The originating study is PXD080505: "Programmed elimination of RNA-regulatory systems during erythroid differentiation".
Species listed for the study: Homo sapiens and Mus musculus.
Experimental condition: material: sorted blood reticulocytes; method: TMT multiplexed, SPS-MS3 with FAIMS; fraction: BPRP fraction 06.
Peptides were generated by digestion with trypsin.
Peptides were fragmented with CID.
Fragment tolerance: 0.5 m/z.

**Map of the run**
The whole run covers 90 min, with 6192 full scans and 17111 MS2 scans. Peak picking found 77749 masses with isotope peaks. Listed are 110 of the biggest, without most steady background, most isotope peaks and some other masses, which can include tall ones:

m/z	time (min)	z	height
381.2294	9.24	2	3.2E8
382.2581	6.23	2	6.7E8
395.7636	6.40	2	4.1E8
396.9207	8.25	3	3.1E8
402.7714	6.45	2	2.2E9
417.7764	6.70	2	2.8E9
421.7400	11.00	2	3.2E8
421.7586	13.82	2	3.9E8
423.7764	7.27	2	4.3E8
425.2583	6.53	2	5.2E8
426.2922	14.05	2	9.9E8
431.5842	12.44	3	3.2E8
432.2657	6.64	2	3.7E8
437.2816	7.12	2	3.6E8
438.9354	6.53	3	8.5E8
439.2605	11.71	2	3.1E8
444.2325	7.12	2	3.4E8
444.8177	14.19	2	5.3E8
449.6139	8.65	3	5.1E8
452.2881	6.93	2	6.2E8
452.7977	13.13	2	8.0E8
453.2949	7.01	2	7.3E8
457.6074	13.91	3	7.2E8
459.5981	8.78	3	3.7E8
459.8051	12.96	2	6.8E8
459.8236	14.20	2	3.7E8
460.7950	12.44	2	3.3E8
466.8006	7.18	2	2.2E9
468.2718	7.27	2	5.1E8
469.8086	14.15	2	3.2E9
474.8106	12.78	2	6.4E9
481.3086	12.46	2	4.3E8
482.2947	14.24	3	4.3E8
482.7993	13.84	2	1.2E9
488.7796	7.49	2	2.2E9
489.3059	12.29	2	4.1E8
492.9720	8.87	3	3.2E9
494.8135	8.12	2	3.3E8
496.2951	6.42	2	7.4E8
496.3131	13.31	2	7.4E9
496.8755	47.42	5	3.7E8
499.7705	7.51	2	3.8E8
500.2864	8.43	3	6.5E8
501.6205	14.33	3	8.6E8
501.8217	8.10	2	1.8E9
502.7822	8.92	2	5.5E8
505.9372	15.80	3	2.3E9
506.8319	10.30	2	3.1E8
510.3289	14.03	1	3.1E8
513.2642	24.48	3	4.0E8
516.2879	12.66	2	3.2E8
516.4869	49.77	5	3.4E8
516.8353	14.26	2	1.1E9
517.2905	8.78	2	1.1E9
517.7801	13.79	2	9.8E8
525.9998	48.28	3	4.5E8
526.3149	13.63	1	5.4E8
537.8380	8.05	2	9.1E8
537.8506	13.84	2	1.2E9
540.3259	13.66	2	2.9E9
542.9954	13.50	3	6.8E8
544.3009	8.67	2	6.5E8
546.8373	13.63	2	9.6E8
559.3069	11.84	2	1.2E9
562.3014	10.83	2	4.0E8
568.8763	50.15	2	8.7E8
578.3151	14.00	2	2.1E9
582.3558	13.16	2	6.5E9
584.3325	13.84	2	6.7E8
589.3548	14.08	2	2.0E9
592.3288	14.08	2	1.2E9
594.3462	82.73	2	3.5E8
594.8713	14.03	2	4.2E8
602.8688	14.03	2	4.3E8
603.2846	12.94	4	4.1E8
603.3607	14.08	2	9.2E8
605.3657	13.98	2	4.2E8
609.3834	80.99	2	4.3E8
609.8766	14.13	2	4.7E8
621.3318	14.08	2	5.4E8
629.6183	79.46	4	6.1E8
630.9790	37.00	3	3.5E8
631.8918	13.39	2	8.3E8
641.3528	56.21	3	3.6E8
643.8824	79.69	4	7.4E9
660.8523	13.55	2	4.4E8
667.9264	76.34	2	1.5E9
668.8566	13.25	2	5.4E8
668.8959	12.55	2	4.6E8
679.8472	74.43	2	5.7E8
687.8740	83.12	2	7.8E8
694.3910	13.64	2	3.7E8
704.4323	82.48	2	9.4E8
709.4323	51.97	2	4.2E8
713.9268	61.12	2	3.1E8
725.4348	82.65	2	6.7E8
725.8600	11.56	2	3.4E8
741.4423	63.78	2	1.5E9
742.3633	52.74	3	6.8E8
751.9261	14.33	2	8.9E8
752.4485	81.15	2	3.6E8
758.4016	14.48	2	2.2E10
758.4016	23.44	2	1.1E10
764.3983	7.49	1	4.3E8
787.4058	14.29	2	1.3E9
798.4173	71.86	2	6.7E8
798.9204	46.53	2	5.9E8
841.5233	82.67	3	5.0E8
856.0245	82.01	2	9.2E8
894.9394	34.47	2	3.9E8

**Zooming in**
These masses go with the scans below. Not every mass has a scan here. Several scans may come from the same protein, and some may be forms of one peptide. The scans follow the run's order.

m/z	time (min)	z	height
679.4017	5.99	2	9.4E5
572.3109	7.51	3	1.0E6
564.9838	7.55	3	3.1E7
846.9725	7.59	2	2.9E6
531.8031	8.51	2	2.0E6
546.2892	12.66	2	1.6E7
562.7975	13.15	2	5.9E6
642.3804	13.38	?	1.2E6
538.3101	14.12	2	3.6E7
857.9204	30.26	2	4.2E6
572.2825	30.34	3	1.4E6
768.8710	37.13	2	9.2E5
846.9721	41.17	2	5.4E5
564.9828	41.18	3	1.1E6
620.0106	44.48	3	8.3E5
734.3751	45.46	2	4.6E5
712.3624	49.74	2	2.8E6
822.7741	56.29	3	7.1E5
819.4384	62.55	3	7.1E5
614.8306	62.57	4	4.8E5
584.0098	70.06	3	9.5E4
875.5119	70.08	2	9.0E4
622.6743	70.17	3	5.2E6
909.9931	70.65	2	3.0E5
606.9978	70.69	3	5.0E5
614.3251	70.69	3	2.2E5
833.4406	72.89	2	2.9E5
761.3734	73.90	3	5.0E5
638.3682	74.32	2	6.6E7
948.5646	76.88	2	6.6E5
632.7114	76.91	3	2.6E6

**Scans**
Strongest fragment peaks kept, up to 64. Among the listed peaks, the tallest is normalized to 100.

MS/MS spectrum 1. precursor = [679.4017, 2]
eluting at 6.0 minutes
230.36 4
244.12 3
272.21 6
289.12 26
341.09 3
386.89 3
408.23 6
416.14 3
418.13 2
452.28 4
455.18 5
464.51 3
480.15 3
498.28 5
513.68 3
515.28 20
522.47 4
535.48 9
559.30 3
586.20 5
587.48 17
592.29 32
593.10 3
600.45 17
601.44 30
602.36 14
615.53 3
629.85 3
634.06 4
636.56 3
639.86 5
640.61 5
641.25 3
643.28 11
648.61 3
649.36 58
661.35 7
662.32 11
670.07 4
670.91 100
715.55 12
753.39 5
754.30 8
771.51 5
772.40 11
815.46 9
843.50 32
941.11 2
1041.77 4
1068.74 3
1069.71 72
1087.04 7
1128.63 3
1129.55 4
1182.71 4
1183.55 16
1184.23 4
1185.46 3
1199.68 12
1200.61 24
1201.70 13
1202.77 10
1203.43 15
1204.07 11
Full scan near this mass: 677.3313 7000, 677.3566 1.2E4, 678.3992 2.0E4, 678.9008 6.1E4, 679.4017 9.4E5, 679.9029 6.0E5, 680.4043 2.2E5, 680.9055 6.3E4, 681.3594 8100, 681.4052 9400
Possible sequences:
#1 [TMT6plex]-K[TMT6plex]QGAPENR (99%)
Ions assigned: 1069.71 [b6] | 843.50 [b4] | 592.29 [b7^2+] | 289.12 [y2] | 515.28 [y4] | 587.48 [b1] | 1183.55 [b7] | 715.55 [b2] | 643.28 [y6] | 772.40 [b3] | 815.46 [a4] | 535.48 [b6^2+] | 754.30 [y7-NH3 or b3-H2O] | 272.21 [y2-NH3] | 498.28 [y4-NH3] | 771.51 [y7] | 753.39 [y7-H2O] | 586.20 [y5] | 559.30 [a1] | 418.13 [y3]

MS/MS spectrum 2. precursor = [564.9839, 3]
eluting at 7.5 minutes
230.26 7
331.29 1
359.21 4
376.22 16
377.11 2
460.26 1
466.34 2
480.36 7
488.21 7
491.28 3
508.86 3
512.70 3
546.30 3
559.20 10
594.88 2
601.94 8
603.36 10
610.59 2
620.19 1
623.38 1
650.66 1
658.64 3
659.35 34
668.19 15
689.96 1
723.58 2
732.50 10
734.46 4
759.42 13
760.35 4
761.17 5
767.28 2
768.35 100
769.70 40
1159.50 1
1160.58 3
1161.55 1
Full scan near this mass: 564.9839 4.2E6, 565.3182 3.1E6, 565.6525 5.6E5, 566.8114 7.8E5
Possible sequences:
#1 [TMT6plex]-EENK[TMT6plex]GGEDK[TMT6plex] (99%)
Ions assigned: 659.35 [b8^2+] | 376.22 [y1] | 668.19 [y8^2+] | 603.36 [y7^2+] | 559.20 [p-H2O^3+] | 601.94 [b7^2+] | 488.21 [b2] | 480.36 [b4^2+] | 734.46 [y5] | 491.28 [y2] | 508.86 [b5^2+] | 546.30 [y6^2+] | 377.11 [y1 isotope]

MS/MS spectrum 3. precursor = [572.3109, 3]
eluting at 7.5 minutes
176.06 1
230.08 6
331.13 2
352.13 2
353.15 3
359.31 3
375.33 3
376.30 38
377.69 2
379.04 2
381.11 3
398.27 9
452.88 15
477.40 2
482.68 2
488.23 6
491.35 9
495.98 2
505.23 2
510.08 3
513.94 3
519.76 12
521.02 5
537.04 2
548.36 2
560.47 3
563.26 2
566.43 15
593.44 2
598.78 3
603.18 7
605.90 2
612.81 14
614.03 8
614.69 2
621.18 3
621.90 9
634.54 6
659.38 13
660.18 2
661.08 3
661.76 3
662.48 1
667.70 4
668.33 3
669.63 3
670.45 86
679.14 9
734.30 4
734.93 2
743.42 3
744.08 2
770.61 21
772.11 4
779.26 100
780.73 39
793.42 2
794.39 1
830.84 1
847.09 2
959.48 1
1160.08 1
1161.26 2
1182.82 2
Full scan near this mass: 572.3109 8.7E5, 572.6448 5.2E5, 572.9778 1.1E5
Possible sequences: unknown

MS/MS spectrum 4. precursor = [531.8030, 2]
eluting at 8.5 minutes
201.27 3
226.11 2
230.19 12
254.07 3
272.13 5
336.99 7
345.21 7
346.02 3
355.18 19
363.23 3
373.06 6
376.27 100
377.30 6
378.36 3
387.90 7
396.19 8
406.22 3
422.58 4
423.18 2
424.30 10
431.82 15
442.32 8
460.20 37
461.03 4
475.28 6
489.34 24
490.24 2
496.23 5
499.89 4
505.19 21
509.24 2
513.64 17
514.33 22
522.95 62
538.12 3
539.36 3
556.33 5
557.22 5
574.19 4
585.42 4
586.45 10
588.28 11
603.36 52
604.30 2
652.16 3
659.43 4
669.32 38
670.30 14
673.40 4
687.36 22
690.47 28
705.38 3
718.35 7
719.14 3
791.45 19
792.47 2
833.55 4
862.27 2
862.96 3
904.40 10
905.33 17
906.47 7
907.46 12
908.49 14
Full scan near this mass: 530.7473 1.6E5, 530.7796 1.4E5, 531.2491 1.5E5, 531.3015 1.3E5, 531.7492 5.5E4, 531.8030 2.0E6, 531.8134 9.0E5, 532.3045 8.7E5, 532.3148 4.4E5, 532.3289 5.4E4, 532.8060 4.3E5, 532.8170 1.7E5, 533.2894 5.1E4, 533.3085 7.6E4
Possible sequences:
#1 EAATSNLK[TMT6plex] (99%)
Ions assigned: 376.27 [y1] | 522.95 [p-H2O^2+] | 603.36 [y3] | 669.32 [b7-H2O] | 460.20 [b5] | 690.47 [y4] | 489.34 [y2] | 687.36 [b7] | 355.18 [b4-H2O] | 791.45 [y5] | 431.82 [y6^2+] | 586.45 [y3-NH3] | 345.21 [a4] | 377.30 [y1 isotope] | 272.13 [b3] | 574.19 [b6] | 673.40 [y4-NH3] | 461.03 [b5 isotope] | 585.42 [y3-H2O] | 254.07 [b3-H2O] | 604.30 [y3 isotope] | 490.24 [y2 isotope] | 792.47 [y5 isotope]

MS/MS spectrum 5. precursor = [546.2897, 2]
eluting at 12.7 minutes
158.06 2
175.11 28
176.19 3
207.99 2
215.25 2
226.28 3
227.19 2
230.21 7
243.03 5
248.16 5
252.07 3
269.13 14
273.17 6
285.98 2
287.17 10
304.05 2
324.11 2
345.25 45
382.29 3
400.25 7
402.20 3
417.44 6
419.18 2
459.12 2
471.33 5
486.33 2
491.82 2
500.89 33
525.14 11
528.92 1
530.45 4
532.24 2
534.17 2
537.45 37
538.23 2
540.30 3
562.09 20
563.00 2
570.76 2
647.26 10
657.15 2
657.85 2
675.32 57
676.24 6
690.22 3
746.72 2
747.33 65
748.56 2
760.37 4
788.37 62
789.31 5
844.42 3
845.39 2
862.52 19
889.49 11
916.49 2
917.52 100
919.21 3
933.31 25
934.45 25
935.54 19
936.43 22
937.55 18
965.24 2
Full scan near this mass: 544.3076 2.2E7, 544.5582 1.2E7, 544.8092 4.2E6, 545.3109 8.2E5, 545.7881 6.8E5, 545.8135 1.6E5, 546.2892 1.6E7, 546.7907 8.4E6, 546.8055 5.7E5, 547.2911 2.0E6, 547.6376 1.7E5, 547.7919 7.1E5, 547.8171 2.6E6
Possible sequences:
#1 [TMT6plex]-DGC[Carbamidomethyl]IIER (99%)
Ions assigned: 917.52 [b6] | 747.33 [y6] | 788.37 [b5] | 675.32 [b4] | 345.25 [b1] | 537.45 [p-H2O^2+] | 175.11 [y1] | 562.09 [b3] | 889.49 [a6] | 647.26 [a4] | 287.17 [y2-NH3] | 400.25 [y3-NH3] | 676.24 [b4 isotope] | 417.44 [y3] | 789.31 [b5 isotope] | 760.37 [a5] | 530.45 [y4] | 402.20 [b2] | 690.22 [y5] | 534.17 [a3] | 563.00 [b3 isotope]

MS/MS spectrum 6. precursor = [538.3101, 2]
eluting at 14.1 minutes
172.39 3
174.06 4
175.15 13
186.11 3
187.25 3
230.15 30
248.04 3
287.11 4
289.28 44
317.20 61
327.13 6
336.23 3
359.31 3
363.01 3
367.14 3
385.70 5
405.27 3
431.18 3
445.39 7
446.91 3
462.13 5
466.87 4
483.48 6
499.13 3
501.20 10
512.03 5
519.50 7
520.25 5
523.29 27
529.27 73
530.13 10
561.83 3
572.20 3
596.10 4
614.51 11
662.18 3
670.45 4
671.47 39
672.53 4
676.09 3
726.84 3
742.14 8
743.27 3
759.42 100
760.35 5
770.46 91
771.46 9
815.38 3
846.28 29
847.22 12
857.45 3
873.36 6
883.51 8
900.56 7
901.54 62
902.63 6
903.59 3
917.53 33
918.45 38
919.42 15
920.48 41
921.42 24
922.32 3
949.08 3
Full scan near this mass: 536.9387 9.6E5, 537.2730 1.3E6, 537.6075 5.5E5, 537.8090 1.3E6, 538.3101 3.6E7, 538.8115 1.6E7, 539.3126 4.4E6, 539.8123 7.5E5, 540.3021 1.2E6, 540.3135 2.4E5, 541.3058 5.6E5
Possible sequences:
#1 [TMT6plex]-SPSLGVMR (99%)
Ions assigned: 759.42 [y7] | 770.46 [b6] | 529.27 [p-H2O^2+] | 901.54 [b7] | 317.20 [b1] | 289.28 [a1] | 671.47 [b5] | 175.15 [y1] | 614.51 [b4] | 501.20 [b3] | 771.46 [b6 isotope] | 883.51 [b7-H2O] | 902.63 [b7 isotope] | 760.35 [y7 isotope] | 672.53 [b5 isotope] | 405.27 [y3]

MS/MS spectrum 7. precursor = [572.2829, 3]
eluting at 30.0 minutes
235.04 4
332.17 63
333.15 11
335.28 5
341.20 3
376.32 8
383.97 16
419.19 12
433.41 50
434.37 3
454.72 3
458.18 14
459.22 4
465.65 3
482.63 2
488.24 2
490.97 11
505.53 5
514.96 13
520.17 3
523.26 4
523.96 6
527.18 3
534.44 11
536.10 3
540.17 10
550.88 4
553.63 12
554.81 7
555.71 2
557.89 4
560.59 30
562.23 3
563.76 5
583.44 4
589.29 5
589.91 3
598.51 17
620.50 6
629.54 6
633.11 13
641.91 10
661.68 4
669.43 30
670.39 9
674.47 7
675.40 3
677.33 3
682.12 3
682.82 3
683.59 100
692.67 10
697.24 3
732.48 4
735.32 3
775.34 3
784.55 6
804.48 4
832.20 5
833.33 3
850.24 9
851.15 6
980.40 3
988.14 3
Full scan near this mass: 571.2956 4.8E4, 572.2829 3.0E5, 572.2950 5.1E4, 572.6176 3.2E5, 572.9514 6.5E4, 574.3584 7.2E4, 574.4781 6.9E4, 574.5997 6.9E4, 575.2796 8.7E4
Possible sequences:
#1 [TMT6plex]-IDPNPVDSQSTPSE (99%)
Ions assigned: 683.59 [b11-H2O^2+] | 332.17 [y3] | 433.41 [y4] | 669.43 [b4] | 598.51 [b9^2+] | 383.97 [b5^2+] | 458.18 [b2] | 633.11 [b10-H2O^2+] | 490.97 [b7^2+] | 534.44 [b8^2+] | 641.91 [b10^2+] | 692.67 [b11^2+] | 850.24 [y8] | 670.39 [b4 isotope] | 851.15 [y8 isotope] | 459.22 [b2 isotope] | 235.04 [y2] | 735.32 [y7] | 434.37 [y4 isotope] | 520.17 [y5] | 980.40 [b7]

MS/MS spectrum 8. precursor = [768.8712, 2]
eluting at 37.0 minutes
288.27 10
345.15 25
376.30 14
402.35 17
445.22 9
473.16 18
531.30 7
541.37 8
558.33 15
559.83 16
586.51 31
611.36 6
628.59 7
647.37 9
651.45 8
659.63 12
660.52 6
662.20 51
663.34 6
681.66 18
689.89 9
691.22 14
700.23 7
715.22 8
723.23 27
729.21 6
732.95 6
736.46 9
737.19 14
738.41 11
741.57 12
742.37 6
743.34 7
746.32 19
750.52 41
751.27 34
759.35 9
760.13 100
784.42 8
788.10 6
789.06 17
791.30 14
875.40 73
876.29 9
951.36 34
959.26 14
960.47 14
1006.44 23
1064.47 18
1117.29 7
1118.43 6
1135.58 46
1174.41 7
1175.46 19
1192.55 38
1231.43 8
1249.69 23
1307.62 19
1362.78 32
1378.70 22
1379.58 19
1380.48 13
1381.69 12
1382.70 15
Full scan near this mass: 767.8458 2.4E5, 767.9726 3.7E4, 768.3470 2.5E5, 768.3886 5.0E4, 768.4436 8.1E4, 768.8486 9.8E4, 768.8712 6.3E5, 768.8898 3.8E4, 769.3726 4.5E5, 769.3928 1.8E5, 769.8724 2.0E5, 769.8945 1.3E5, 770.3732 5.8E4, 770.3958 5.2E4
Possible sequences:
#1 [TMT6plex]-DQLC[Carbamidomethyl]EMENLR (99%)
Ions assigned: 760.13 [p-H2O^2+] | 875.40 [b5] | 662.20 [y5] | 1135.58 [b7] | 1192.55 [y9] | 951.36 [y7] | 1362.78 [b9] | 586.51 [b3] | 345.15 [b1] | 1249.69 [b8] | 1006.44 [b6] | 1175.46 [y9-NH3] | 746.32 [b4] | 1064.47 [y8] | 473.16 [b2] | 402.35 [y3] | 558.33 [a3] | 791.30 [y6] | 288.27 [y2] | 445.22 [a2] | 876.29 [b5 isotope] | 1231.43 [b8-H2O] | 1117.29 [b7-H2O] | 531.30 [y4] | 1174.41 [y9-H2O] | 729.21 [b4-NH3] | 663.34 [y5 isotope]

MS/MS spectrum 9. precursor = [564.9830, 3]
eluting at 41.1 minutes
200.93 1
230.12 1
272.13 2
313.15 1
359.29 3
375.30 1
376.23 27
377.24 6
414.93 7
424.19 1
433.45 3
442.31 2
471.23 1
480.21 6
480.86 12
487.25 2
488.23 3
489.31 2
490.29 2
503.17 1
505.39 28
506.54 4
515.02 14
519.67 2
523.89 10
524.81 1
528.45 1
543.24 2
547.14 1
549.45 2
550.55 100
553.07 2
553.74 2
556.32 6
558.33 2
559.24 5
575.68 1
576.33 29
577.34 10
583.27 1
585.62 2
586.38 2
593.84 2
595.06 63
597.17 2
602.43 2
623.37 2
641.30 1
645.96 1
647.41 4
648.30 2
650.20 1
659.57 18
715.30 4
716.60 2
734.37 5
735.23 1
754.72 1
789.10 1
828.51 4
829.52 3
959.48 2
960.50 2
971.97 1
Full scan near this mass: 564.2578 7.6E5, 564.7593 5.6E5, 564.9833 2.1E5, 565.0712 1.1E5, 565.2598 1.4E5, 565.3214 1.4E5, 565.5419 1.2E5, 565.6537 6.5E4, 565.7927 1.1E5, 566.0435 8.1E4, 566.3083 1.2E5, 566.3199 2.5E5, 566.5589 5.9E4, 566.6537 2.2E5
Possible sequences:
#1 [TMT6plex]-QGGATALMSAAEK[TMT6plex] (99%)
Ions assigned: 550.55 [b10-H2O^2+] | 595.06 [b11^2+] | 576.33 [y3] | 505.39 [y2] | 376.23 [y1] | 659.57 [b12^2+ or y12-H2O^2+] | 515.02 [b9-H2O^2+] | 577.34 [y3 isotope] | 523.89 [b9^2+] | 480.21 [b8^2+] | 377.24 [y1 isotope] | 734.37 [y5] | 647.41 [y4] | 506.54 [y2 isotope] | 828.51 [b7] | 715.30 [b6] | 488.23 [y2-NH3] | 359.29 [y1-NH3] | 433.45 [y6^2+] | 959.48 [b8] | 558.33 [y3-H2O] | 648.30 [y4 isotope] | 735.23 [y5 isotope]

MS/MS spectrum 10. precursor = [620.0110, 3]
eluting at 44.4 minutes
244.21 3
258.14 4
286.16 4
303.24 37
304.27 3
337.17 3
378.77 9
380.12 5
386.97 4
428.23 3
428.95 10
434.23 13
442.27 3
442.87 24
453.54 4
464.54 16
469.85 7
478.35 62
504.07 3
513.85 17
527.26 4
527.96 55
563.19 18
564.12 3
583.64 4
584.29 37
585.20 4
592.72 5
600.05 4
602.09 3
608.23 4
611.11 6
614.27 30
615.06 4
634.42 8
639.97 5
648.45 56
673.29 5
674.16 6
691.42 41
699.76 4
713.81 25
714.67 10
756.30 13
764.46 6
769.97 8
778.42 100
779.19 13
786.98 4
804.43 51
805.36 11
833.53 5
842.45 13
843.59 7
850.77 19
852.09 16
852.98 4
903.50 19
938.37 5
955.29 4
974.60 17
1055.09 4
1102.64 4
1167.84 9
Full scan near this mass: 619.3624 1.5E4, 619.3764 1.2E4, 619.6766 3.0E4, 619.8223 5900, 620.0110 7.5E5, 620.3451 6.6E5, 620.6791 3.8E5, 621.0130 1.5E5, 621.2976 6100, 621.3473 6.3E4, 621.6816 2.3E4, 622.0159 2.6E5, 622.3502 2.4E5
Possible sequences:
#1 [TMT6plex]-RELQQAVLQMEQR (99%)
Ions assigned: 778.42 [b11^2+] | 478.35 [b6^2+] | 648.45 [b9^2+] | 527.96 [b7^2+] | 804.43 [y6] | 691.42 [y5] | 303.24 [y2] | 584.29 [b8^2+] | 614.27 [p-H2O^3+] | 713.81 [b10^2+] | 442.87 [b5^2+] | 903.50 [y7] | 563.19 [y4] | 974.60 [y8] | 842.45 [b12^2+] | 756.30 [b4] | 805.36 [y6 isotope] | 1167.84 [b8] | 378.77 [b4^2+] | 673.29 [y5-H2O] | 286.16 [y2-NH3] | 1102.64 [y9] | 258.14 [b2^2+] | 564.12 [y4 isotope]

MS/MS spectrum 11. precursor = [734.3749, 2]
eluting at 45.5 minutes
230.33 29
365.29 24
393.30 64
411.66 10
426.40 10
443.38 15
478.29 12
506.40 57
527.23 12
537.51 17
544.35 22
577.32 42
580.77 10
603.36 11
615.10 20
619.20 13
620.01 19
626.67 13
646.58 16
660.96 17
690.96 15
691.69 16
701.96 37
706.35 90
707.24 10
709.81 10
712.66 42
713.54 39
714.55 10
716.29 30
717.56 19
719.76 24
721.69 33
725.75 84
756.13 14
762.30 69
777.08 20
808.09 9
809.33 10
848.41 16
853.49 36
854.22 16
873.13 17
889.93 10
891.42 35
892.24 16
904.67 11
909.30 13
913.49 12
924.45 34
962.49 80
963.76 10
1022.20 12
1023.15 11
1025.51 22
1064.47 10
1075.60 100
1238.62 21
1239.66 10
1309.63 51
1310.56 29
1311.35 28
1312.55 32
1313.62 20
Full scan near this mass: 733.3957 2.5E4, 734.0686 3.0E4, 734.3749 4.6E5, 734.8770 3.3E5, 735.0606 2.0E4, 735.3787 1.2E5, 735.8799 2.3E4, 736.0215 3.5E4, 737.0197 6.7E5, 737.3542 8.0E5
Possible sequences:
#1 [TMT6plex]-YLAEFATGND[Dehydrated]R (70%)
#2 something unlisted (30%)
Ions assigned: 1075.60 [y10] | 706.35 [b4] | 725.75 [p-H2O^2+] | 962.49 [y9] | 762.30 [y7] | 393.30 [b1] | 506.40 [b2] | 577.32 [b3] | 853.49 [b5] | 891.42 [y8] | 924.45 [b6] | 365.29 [a1] | 544.35 [y5] | 1025.51 [b7] | 615.10 [y6] | 892.24 [y8 isotope] | 443.38 [y4] | 527.23 [y5-NH3] | 478.29 [a2] | 1064.47 [b8-H2O] | 707.24 [b4 isotope]

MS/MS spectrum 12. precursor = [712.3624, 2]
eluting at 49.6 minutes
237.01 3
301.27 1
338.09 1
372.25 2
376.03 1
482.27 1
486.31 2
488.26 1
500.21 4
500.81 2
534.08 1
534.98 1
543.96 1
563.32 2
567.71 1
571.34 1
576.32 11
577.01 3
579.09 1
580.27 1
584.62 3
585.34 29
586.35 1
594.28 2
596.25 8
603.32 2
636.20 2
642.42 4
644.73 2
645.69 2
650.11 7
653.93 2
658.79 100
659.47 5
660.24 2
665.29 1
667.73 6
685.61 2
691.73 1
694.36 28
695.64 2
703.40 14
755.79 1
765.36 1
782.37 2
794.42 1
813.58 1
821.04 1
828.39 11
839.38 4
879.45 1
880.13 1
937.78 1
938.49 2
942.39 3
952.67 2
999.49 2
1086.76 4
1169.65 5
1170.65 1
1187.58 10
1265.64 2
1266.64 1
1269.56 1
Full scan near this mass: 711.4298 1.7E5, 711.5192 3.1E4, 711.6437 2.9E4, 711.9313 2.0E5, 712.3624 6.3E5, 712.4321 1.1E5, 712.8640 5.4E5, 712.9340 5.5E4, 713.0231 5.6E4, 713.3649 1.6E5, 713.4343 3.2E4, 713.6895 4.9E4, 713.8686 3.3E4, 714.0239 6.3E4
Possible sequences:
#1 [TMT6plex]-AANVGWNGSTFA (99%)
Ions assigned: 585.34 [b4] | 703.40 [p-H2O^2+] | 828.39 [b6] | 1187.58 [b10] | 596.25 [y6] | 1169.65 [b10-H2O] | 642.42 [b5] | 839.38 [y8] | 942.39 [b7] | 237.01 [y2] | 372.25 [b2] | 999.49 [b8] | 486.31 [b3] | 586.35 [b4 isotope]

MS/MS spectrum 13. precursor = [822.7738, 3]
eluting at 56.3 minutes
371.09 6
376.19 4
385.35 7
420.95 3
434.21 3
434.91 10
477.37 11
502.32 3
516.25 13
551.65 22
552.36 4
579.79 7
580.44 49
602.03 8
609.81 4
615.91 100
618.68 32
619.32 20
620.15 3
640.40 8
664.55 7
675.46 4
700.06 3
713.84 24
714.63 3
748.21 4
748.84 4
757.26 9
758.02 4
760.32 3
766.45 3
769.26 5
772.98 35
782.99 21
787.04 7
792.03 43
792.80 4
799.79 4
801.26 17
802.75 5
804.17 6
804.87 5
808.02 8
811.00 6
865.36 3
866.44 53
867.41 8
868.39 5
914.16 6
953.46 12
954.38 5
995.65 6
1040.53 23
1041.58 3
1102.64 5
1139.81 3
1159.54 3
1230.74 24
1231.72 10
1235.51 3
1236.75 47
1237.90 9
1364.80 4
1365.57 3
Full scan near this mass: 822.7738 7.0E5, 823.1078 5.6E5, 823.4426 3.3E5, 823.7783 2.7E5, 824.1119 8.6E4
Possible sequences:
#1 [TMT6plex]-LW[Dioxidation]AHVYAGAPVSSPEYTK[TMT6plex] (80%)
#2 something unlisted (20%)
Ions assigned: 615.91 [b9^2+] | 866.44 [y5] | 580.44 [b8^2+] | 1236.75 [y9] | 792.03 [b13-H2O^2+] | 618.68 [y9^2+] | 1230.74 [b9] | 713.84 [b11^2+] | 1040.53 [y7] | 551.65 [b7^2+] | 801.26 [b13^2+] | 516.25 [b6^2+] | 953.46 [y6] | 477.37 [y2] | 434.91 [b5^2+] | 1231.72 [b9 isotope] | 1237.90 [y9 isotope] | 757.26 [b12^2+] | 640.40 [y3] | 867.41 [y5 isotope] | 664.55 [b10^2+] | 995.65 [b16^2+] | 914.16 [b15^2+] | 1102.64 [b7] | 954.38 [y6 isotope] | 376.19 [y1] | 1364.80 [y11] | 1139.81 [y8] | 1041.58 [y7 isotope] | 1159.54 [b8]

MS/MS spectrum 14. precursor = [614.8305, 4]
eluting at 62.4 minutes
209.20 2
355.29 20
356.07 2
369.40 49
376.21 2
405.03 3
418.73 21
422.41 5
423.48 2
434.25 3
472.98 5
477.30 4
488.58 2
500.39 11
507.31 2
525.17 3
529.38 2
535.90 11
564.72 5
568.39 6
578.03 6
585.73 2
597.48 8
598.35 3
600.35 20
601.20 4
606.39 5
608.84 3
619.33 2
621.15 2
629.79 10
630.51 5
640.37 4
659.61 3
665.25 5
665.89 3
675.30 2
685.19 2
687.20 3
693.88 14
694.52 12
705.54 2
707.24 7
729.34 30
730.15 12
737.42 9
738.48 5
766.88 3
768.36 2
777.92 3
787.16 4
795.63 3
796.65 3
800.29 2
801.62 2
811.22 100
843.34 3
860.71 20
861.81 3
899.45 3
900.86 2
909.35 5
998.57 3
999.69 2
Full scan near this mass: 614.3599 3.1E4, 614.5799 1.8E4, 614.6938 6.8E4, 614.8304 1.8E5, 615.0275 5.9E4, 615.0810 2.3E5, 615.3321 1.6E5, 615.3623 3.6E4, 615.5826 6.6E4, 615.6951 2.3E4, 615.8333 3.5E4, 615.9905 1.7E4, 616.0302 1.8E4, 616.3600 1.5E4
Possible sequences:
#1 [TMT6plex]-LWAHVYAGAPVSSPEYTK[TMT6plex] with a sodium ion in place of a proton (+21.982 Da) (unlocalised) (90%)
Ions assigned: 811.22 [y13^2+] | 369.40 [b4^2+] | 729.34 [y12^2+] | 418.73 [b5^2+] | 860.71 [y14^2+] | 600.35 [b3] | 693.88 [y11^2+] | 500.39 [b6^2+] | 535.90 [b7^2+] | 629.79 [y9^2+] | 737.42 [b4] | 738.48 [b4 isotope] | 601.20 [b3 isotope] | 640.37 [y3] | 477.30 [y2] | 529.38 [b2] | 376.21 [y1]

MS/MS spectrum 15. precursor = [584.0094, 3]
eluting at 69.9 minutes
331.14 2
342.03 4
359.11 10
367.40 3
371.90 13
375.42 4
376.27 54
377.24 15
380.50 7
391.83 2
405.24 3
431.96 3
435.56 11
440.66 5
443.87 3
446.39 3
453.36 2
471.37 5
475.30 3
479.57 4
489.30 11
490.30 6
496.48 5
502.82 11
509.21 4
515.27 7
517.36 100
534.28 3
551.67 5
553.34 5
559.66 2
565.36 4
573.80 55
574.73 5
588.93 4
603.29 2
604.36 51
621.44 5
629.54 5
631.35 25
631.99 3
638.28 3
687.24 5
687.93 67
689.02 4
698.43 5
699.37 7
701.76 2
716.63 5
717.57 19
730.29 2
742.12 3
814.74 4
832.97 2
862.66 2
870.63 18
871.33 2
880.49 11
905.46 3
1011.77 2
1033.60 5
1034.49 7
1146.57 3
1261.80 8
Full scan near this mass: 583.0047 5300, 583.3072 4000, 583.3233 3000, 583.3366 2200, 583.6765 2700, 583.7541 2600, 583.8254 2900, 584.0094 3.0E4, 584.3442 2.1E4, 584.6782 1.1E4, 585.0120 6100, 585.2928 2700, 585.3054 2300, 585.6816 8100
Possible sequences:
#1 [TMT6plex]-EGVNIQYLDLK[TMT6plex] (99%)
Ions assigned: 517.36 [b7^2+] | 687.93 [b10^2+] | 573.80 [b8^2+] | 376.27 [y1] | 604.36 [y3] | 631.35 [b9^2+] | 717.57 [y4] | 870.63 [b6] | 377.24 [y1 isotope] | 371.90 [b5^2+] | 489.30 [y2] | 435.56 [b6^2+] | 880.49 [y5] | 359.11 [b1] | 1261.80 [b9] | 515.27 [b3] | 1033.60 [b7] | 471.37 [y2-H2O] | 1146.57 [b8] | 331.14 [a1]

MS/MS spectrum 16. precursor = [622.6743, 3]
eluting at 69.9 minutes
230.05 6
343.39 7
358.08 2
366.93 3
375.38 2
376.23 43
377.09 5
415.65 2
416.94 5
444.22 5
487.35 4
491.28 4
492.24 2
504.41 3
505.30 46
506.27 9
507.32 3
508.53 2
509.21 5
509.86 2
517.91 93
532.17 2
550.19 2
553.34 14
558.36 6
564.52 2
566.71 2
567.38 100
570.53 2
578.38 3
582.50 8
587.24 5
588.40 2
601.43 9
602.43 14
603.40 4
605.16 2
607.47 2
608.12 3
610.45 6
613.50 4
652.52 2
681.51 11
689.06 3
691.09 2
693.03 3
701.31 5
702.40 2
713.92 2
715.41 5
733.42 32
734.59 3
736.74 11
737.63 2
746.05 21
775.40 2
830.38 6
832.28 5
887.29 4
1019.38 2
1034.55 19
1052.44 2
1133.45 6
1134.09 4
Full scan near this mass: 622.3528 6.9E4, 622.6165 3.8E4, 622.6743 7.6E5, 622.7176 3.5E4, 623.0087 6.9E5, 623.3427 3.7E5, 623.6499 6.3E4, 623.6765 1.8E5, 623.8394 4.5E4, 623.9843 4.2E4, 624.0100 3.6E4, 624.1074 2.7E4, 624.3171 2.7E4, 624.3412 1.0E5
Possible sequences:
#1 [TMT6plex]-LPFNEGM[Oxidation]VLDEK[TMT6plex] (99%)
Ions assigned: 567.38 [b8^2+] | 517.91 [b7^2+] | 505.30 [y2] | 376.23 [y1] | 733.42 [y4] | 746.05 [b11^2+] | 1034.55 [b7] | 602.43 [y3-H2O] | 736.74 [b11-H2O^2+] | 681.51 [b10^2+] | 506.27 [y2 isotope] | 343.39 [b1] | 830.38 [b5] | 1133.45 [b8] | 701.31 [b4] | 587.24 [b3] | 377.09 [y1 isotope] | 444.22 [b6^2+] | 715.41 [y4-H2O] | 487.35 [y2-H2O] | 887.29 [b6] | 603.40 [y3-H2O isotope] | 734.59 [y4 isotope] | 702.40 [b4 isotope] | 588.40 [b3 isotope]

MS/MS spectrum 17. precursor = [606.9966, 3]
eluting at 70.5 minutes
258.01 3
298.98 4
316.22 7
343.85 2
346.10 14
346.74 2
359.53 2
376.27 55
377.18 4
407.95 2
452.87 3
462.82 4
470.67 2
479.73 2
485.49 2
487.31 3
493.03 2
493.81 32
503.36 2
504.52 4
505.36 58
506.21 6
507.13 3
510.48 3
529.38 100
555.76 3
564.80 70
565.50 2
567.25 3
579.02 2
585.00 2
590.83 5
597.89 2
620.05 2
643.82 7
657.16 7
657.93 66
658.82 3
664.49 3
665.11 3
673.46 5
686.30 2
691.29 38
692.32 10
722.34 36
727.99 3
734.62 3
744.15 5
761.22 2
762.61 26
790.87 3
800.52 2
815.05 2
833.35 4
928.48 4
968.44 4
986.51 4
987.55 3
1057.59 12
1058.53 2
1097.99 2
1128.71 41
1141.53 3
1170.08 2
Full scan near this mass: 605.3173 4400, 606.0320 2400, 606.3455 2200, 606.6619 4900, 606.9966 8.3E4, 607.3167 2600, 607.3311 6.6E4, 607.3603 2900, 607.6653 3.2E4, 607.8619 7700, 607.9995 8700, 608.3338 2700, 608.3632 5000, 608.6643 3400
Possible sequences:
#1 [TMT6plex]-VEEVNWAAWEK[TMT6plex] (99%)
Ions assigned: 529.38 [b7^2+] | 564.80 [b8^2+] | 657.93 [b9^2+] | 505.36 [y2] | 376.27 [y1] | 1128.71 [b8] | 691.29 [y3] | 722.34 [b10^2+] | 493.81 [b6^2+] | 762.61 [y4] | 346.10 [y3^2+] | 1057.59 [b7] | 692.32 [y3 isotope] | 506.21 [y2 isotope] | 673.46 [y3-H2O] | 377.18 [y1 isotope] | 986.51 [b6] | 487.31 [y2-H2O] | 510.48 [y6^2+] | 567.25 [y7^2+] | 800.52 [b5] | 1058.53 [b7 isotope]

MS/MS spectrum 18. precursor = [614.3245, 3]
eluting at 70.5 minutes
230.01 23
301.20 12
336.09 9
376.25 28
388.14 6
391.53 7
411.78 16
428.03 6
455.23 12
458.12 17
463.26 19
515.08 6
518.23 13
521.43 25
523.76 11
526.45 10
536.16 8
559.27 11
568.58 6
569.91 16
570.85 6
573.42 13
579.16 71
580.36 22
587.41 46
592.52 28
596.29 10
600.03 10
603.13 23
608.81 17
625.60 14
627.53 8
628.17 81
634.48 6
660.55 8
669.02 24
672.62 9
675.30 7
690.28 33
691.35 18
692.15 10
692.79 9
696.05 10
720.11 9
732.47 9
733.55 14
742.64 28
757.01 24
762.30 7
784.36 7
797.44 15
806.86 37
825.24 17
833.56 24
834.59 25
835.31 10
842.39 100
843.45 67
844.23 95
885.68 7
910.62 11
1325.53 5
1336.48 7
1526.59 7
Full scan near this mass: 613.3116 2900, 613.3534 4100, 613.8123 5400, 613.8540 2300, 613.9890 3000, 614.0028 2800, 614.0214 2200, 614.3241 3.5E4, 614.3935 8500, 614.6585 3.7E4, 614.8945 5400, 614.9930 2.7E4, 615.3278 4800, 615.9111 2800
Possible sequences: no confident match

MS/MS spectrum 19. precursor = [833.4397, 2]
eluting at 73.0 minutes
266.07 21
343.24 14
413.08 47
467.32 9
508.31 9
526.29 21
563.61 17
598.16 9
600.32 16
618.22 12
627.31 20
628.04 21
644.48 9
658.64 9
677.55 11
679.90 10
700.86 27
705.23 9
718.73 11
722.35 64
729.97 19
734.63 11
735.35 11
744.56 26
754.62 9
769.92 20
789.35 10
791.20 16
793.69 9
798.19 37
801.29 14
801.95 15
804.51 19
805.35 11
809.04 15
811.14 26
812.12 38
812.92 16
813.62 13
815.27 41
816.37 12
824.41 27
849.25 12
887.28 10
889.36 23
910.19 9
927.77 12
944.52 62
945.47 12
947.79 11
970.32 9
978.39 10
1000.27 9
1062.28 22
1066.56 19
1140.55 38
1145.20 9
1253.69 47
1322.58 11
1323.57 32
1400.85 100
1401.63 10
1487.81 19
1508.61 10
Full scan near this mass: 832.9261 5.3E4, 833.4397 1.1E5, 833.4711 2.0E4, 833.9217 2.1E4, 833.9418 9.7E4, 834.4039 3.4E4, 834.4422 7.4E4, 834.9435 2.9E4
Possible sequences:
#1 [TMT6plex]-IGTVSQEPVLFSC[Carbamidomethyl] (99%)
Ions assigned: 1400.85 [b11] | 722.35 [y6] | 944.52 [b7] | 413.08 [y3] | 1253.69 [b10] | 1140.55 [b9] | 1323.57 [y12] | 824.41 [p-H2O^2+] | 266.07 [y2] | 526.29 [y4] | 1066.56 [y9] | 1487.81 [b12] | 600.32 [b4] | 343.24 [b1] | 945.47 [b7 isotope]

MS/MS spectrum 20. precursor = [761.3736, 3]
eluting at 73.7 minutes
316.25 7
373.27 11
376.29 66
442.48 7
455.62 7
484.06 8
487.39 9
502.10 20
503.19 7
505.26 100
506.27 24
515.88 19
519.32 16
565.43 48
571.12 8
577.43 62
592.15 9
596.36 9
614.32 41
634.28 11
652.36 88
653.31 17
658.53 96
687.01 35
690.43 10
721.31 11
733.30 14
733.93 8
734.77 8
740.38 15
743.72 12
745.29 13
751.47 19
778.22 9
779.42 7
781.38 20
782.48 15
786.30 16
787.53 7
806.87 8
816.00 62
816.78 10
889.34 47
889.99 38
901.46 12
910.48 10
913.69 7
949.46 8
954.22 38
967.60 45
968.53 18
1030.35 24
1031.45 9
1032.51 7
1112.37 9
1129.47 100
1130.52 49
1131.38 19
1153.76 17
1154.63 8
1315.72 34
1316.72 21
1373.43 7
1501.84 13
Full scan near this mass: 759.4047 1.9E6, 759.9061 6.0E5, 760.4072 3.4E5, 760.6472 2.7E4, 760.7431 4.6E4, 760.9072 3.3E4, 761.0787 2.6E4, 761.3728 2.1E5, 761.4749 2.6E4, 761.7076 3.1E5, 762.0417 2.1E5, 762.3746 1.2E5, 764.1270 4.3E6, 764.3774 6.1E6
Possible sequences:
#1 [TMT6plex]-EC[Carbamidomethyl]PGLDEVWGEEFEK[TMT6plex] (99%)
Ions assigned: 505.26 [y2] | 1129.47 [b8] | 658.53 [b9^2+] | 652.36 [y3] | 376.29 [y1] | 816.00 [b12^2+] | 577.43 [y7^2+] | 1130.52 [b8 isotope] | 565.43 [b8^2+] | 889.34 [b13^2+] | 967.60 [y6] | 954.22 [b14^2+] | 687.01 [b10^2+] | 1315.72 [b9] | 506.27 [y2 isotope] | 1030.35 [b7] | 1316.72 [b9 isotope] | 781.38 [y4] | 515.88 [b7^2+] | 751.47 [b11^2+] | 968.53 [y6 isotope] | 653.31 [y3 isotope] | 519.32 [b2] | 786.30 [b5] | 901.46 [b6] | 634.28 [y3-H2O] | 910.48 [y5] | 1031.45 [b7 isotope] | 949.46 [y6-H2O] | 806.87 [b12-H2O^2+] | 455.62 [y5^2+]

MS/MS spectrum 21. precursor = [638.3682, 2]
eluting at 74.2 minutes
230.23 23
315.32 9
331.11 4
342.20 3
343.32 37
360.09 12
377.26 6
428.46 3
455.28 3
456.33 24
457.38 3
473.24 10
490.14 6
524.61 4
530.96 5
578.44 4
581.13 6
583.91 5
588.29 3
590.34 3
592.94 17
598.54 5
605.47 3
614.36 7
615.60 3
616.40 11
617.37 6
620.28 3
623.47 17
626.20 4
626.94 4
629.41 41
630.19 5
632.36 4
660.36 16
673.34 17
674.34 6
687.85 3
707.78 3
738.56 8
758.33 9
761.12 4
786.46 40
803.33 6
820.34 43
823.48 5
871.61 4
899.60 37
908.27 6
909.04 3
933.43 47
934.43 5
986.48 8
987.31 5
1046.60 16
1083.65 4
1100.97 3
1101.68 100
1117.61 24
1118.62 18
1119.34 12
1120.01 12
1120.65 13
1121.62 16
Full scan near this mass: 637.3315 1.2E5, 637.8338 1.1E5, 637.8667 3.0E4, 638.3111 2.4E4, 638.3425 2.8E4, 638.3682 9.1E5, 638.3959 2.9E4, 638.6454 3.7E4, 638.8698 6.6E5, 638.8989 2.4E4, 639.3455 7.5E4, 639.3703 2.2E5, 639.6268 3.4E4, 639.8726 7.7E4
Possible sequences:
#1 [TMT6plex]-LLC[Carbamidomethyl]GLLSDR (99%)
Ions assigned: 1101.68 [b8] | 933.43 [y8] | 820.34 [y7] | 629.41 [p-H2O^2+] | 786.46 [b5] | 899.60 [b6] | 343.32 [b1] | 456.33 [b2] | 673.34 [b4] | 660.36 [y6] | 360.09 [y3-NH3] | 616.40 [b3] | 473.24 [y4-NH3] | 315.32 [a1] | 986.48 [b7] | 617.37 [b3 isotope] | 803.33 [y7-NH3] | 674.34 [b4 isotope] | 377.26 [y3] | 987.31 [b7 isotope] | 934.43 [y8 isotope] | 1083.65 [b8-H2O] | 588.29 [a3] | 457.38 [b2 isotope] | 428.46 [a2]

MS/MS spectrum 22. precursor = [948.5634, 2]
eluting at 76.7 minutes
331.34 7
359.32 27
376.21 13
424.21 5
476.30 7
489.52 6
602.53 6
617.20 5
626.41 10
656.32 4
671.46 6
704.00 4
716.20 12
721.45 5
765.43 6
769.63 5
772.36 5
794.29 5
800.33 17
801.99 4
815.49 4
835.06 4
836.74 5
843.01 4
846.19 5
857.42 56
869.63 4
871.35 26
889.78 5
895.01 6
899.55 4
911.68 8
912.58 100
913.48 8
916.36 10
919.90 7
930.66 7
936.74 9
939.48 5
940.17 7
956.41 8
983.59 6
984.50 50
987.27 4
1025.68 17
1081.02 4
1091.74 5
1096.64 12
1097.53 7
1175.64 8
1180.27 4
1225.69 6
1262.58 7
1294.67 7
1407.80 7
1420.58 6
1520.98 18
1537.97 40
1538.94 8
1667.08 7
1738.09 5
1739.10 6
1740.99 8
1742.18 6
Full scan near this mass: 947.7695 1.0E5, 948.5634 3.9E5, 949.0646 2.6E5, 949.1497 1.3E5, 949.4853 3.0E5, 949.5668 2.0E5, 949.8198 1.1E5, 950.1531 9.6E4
Possible sequences:
#1 [TMT6plex]-EPSQEALPVNLLK[TMT6plex] (99%)
Ions assigned: 912.58 [y6] | 984.50 [b7] | 1537.97 [y12] | 359.32 [b1] | 871.35 [b6] | 1520.98 [b12] | 1025.68 [y7] | 800.33 [b5] | 376.21 [y1] | 1096.64 [y8] | 716.20 [y4] | 956.41 [a7] | 1538.94 [y12 isotope] | 913.48 [y6 isotope] | 1407.80 [b11] | 331.34 [a1] | 1294.67 [b10] | 1097.53 [y8 isotope] | 602.53 [y3] | 671.46 [b4] | 1225.69 [y9] | 489.52 [y2] | 772.36 [a5] | 769.63 [y12^2+] | 815.49 [y5]

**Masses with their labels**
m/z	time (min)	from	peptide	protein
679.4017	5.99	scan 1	[TMT6plex]-K[TMT6plex]QGAPENR	Atp2b4
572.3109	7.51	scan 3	no label	-
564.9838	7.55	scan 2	[TMT6plex]-EENK[TMT6plex]GGEDK[TMT6plex]	Ywhae
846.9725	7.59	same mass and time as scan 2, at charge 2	[TMT6plex]-EENK[TMT6plex]GGEDK[TMT6plex]	Ywhae
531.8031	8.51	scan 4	EAATSNLK[TMT6plex]	Ppp2r1a
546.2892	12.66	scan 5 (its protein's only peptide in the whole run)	[TMT6plex]-DGC[Carbamidomethyl]IIER	Abcb6 (rests on one peptide)
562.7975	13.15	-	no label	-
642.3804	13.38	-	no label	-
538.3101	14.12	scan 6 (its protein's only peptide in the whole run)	[TMT6plex]-SPSLGVMR	Fn3k (rests on one peptide)
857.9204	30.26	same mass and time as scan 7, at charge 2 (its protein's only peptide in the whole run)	[TMT6plex]-IDPNPVDSQSTPSE	Tiprl (rests on one peptide)
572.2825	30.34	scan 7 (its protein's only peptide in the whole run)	[TMT6plex]-IDPNPVDSQSTPSE	Tiprl (rests on one peptide)
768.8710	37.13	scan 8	[TMT6plex]-DQLC[Carbamidomethyl]EMENLR	Kif15
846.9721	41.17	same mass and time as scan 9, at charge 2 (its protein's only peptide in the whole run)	[TMT6plex]-QGGATALMSAAEK[TMT6plex]	Rnasel (rests on one peptide)
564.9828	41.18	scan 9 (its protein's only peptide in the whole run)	[TMT6plex]-QGGATALMSAAEK[TMT6plex]	Rnasel (rests on one peptide)
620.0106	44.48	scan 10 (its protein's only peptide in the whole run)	[TMT6plex]-RELQQAVLQMEQR	Nucb1 (rests on one peptide)
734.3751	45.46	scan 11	[TMT6plex]-YLAEFATGND[Dehydrated]R (uncertain)	Ywhae, if the peptide is right
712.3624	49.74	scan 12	[TMT6plex]-AANVGWNGSTFA	Mif
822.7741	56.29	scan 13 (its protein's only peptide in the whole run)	[TMT6plex]-LW[Dioxidation]AHVYAGAPVSSPEYTK[TMT6plex] (uncertain)	Ube2k, if the peptide is right (rests on one peptide)
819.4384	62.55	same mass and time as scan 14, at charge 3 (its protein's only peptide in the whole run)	[TMT6plex]-LWAHVYAGAPVSSPEYTK[TMT6plex] with a sodium ion in place of a proton (+21.982 Da); the site is not settled	Ube2k (rests on one peptide)
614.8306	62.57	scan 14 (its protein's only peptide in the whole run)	[TMT6plex]-LWAHVYAGAPVSSPEYTK[TMT6plex] + a sodium ion in place of a proton (+21.982 Da) (site open)	Ube2k (rests on one peptide)
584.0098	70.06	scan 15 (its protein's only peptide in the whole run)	[TMT6plex]-EGVNIQYLDLK[TMT6plex]	Nup133 (rests on one peptide)
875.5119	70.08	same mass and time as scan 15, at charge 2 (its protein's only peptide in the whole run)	[TMT6plex]-EGVNIQYLDLK[TMT6plex]	Nup133 (rests on one peptide)
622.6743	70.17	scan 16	[TMT6plex]-LPFNEGM[Oxidation]VLDEK[TMT6plex]	Abcb10
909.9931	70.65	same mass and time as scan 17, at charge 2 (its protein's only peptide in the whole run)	[TMT6plex]-VEEVNWAAWEK[TMT6plex]	Trpv2 (rests on one peptide)
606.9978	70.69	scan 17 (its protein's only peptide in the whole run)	[TMT6plex]-VEEVNWAAWEK[TMT6plex]	Trpv2 (rests on one peptide)
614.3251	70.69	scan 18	no label	-
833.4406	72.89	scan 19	[TMT6plex]-IGTVSQEPVLFSC[Carbamidomethyl]	Abcb10
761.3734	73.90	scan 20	[TMT6plex]-EC[Carbamidomethyl]PGLDEVWGEEFEK[TMT6plex]	Rrm1
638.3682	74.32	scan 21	[TMT6plex]-LLC[Carbamidomethyl]GLLSDR	Mif
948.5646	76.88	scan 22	[TMT6plex]-EPSQEALPVNLLK[TMT6plex]	Kctd14
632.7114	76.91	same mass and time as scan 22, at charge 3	[TMT6plex]-EPSQEALPVNLLK[TMT6plex]	Kctd14

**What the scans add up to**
- Scans 12 and 21: 2 peptides of Macrophage migration inhibitory factor (Mif, P34884). These scans cover residues 79-87 and 104-115 of its 115 residues.
- Scans 16 and 19: 2 peptides of ATP-binding cassette sub-family B member 10, mitochondrial (Abcb10, Q9JI39). These scans cover residues 440-451 and 535-547 of its 715 residues.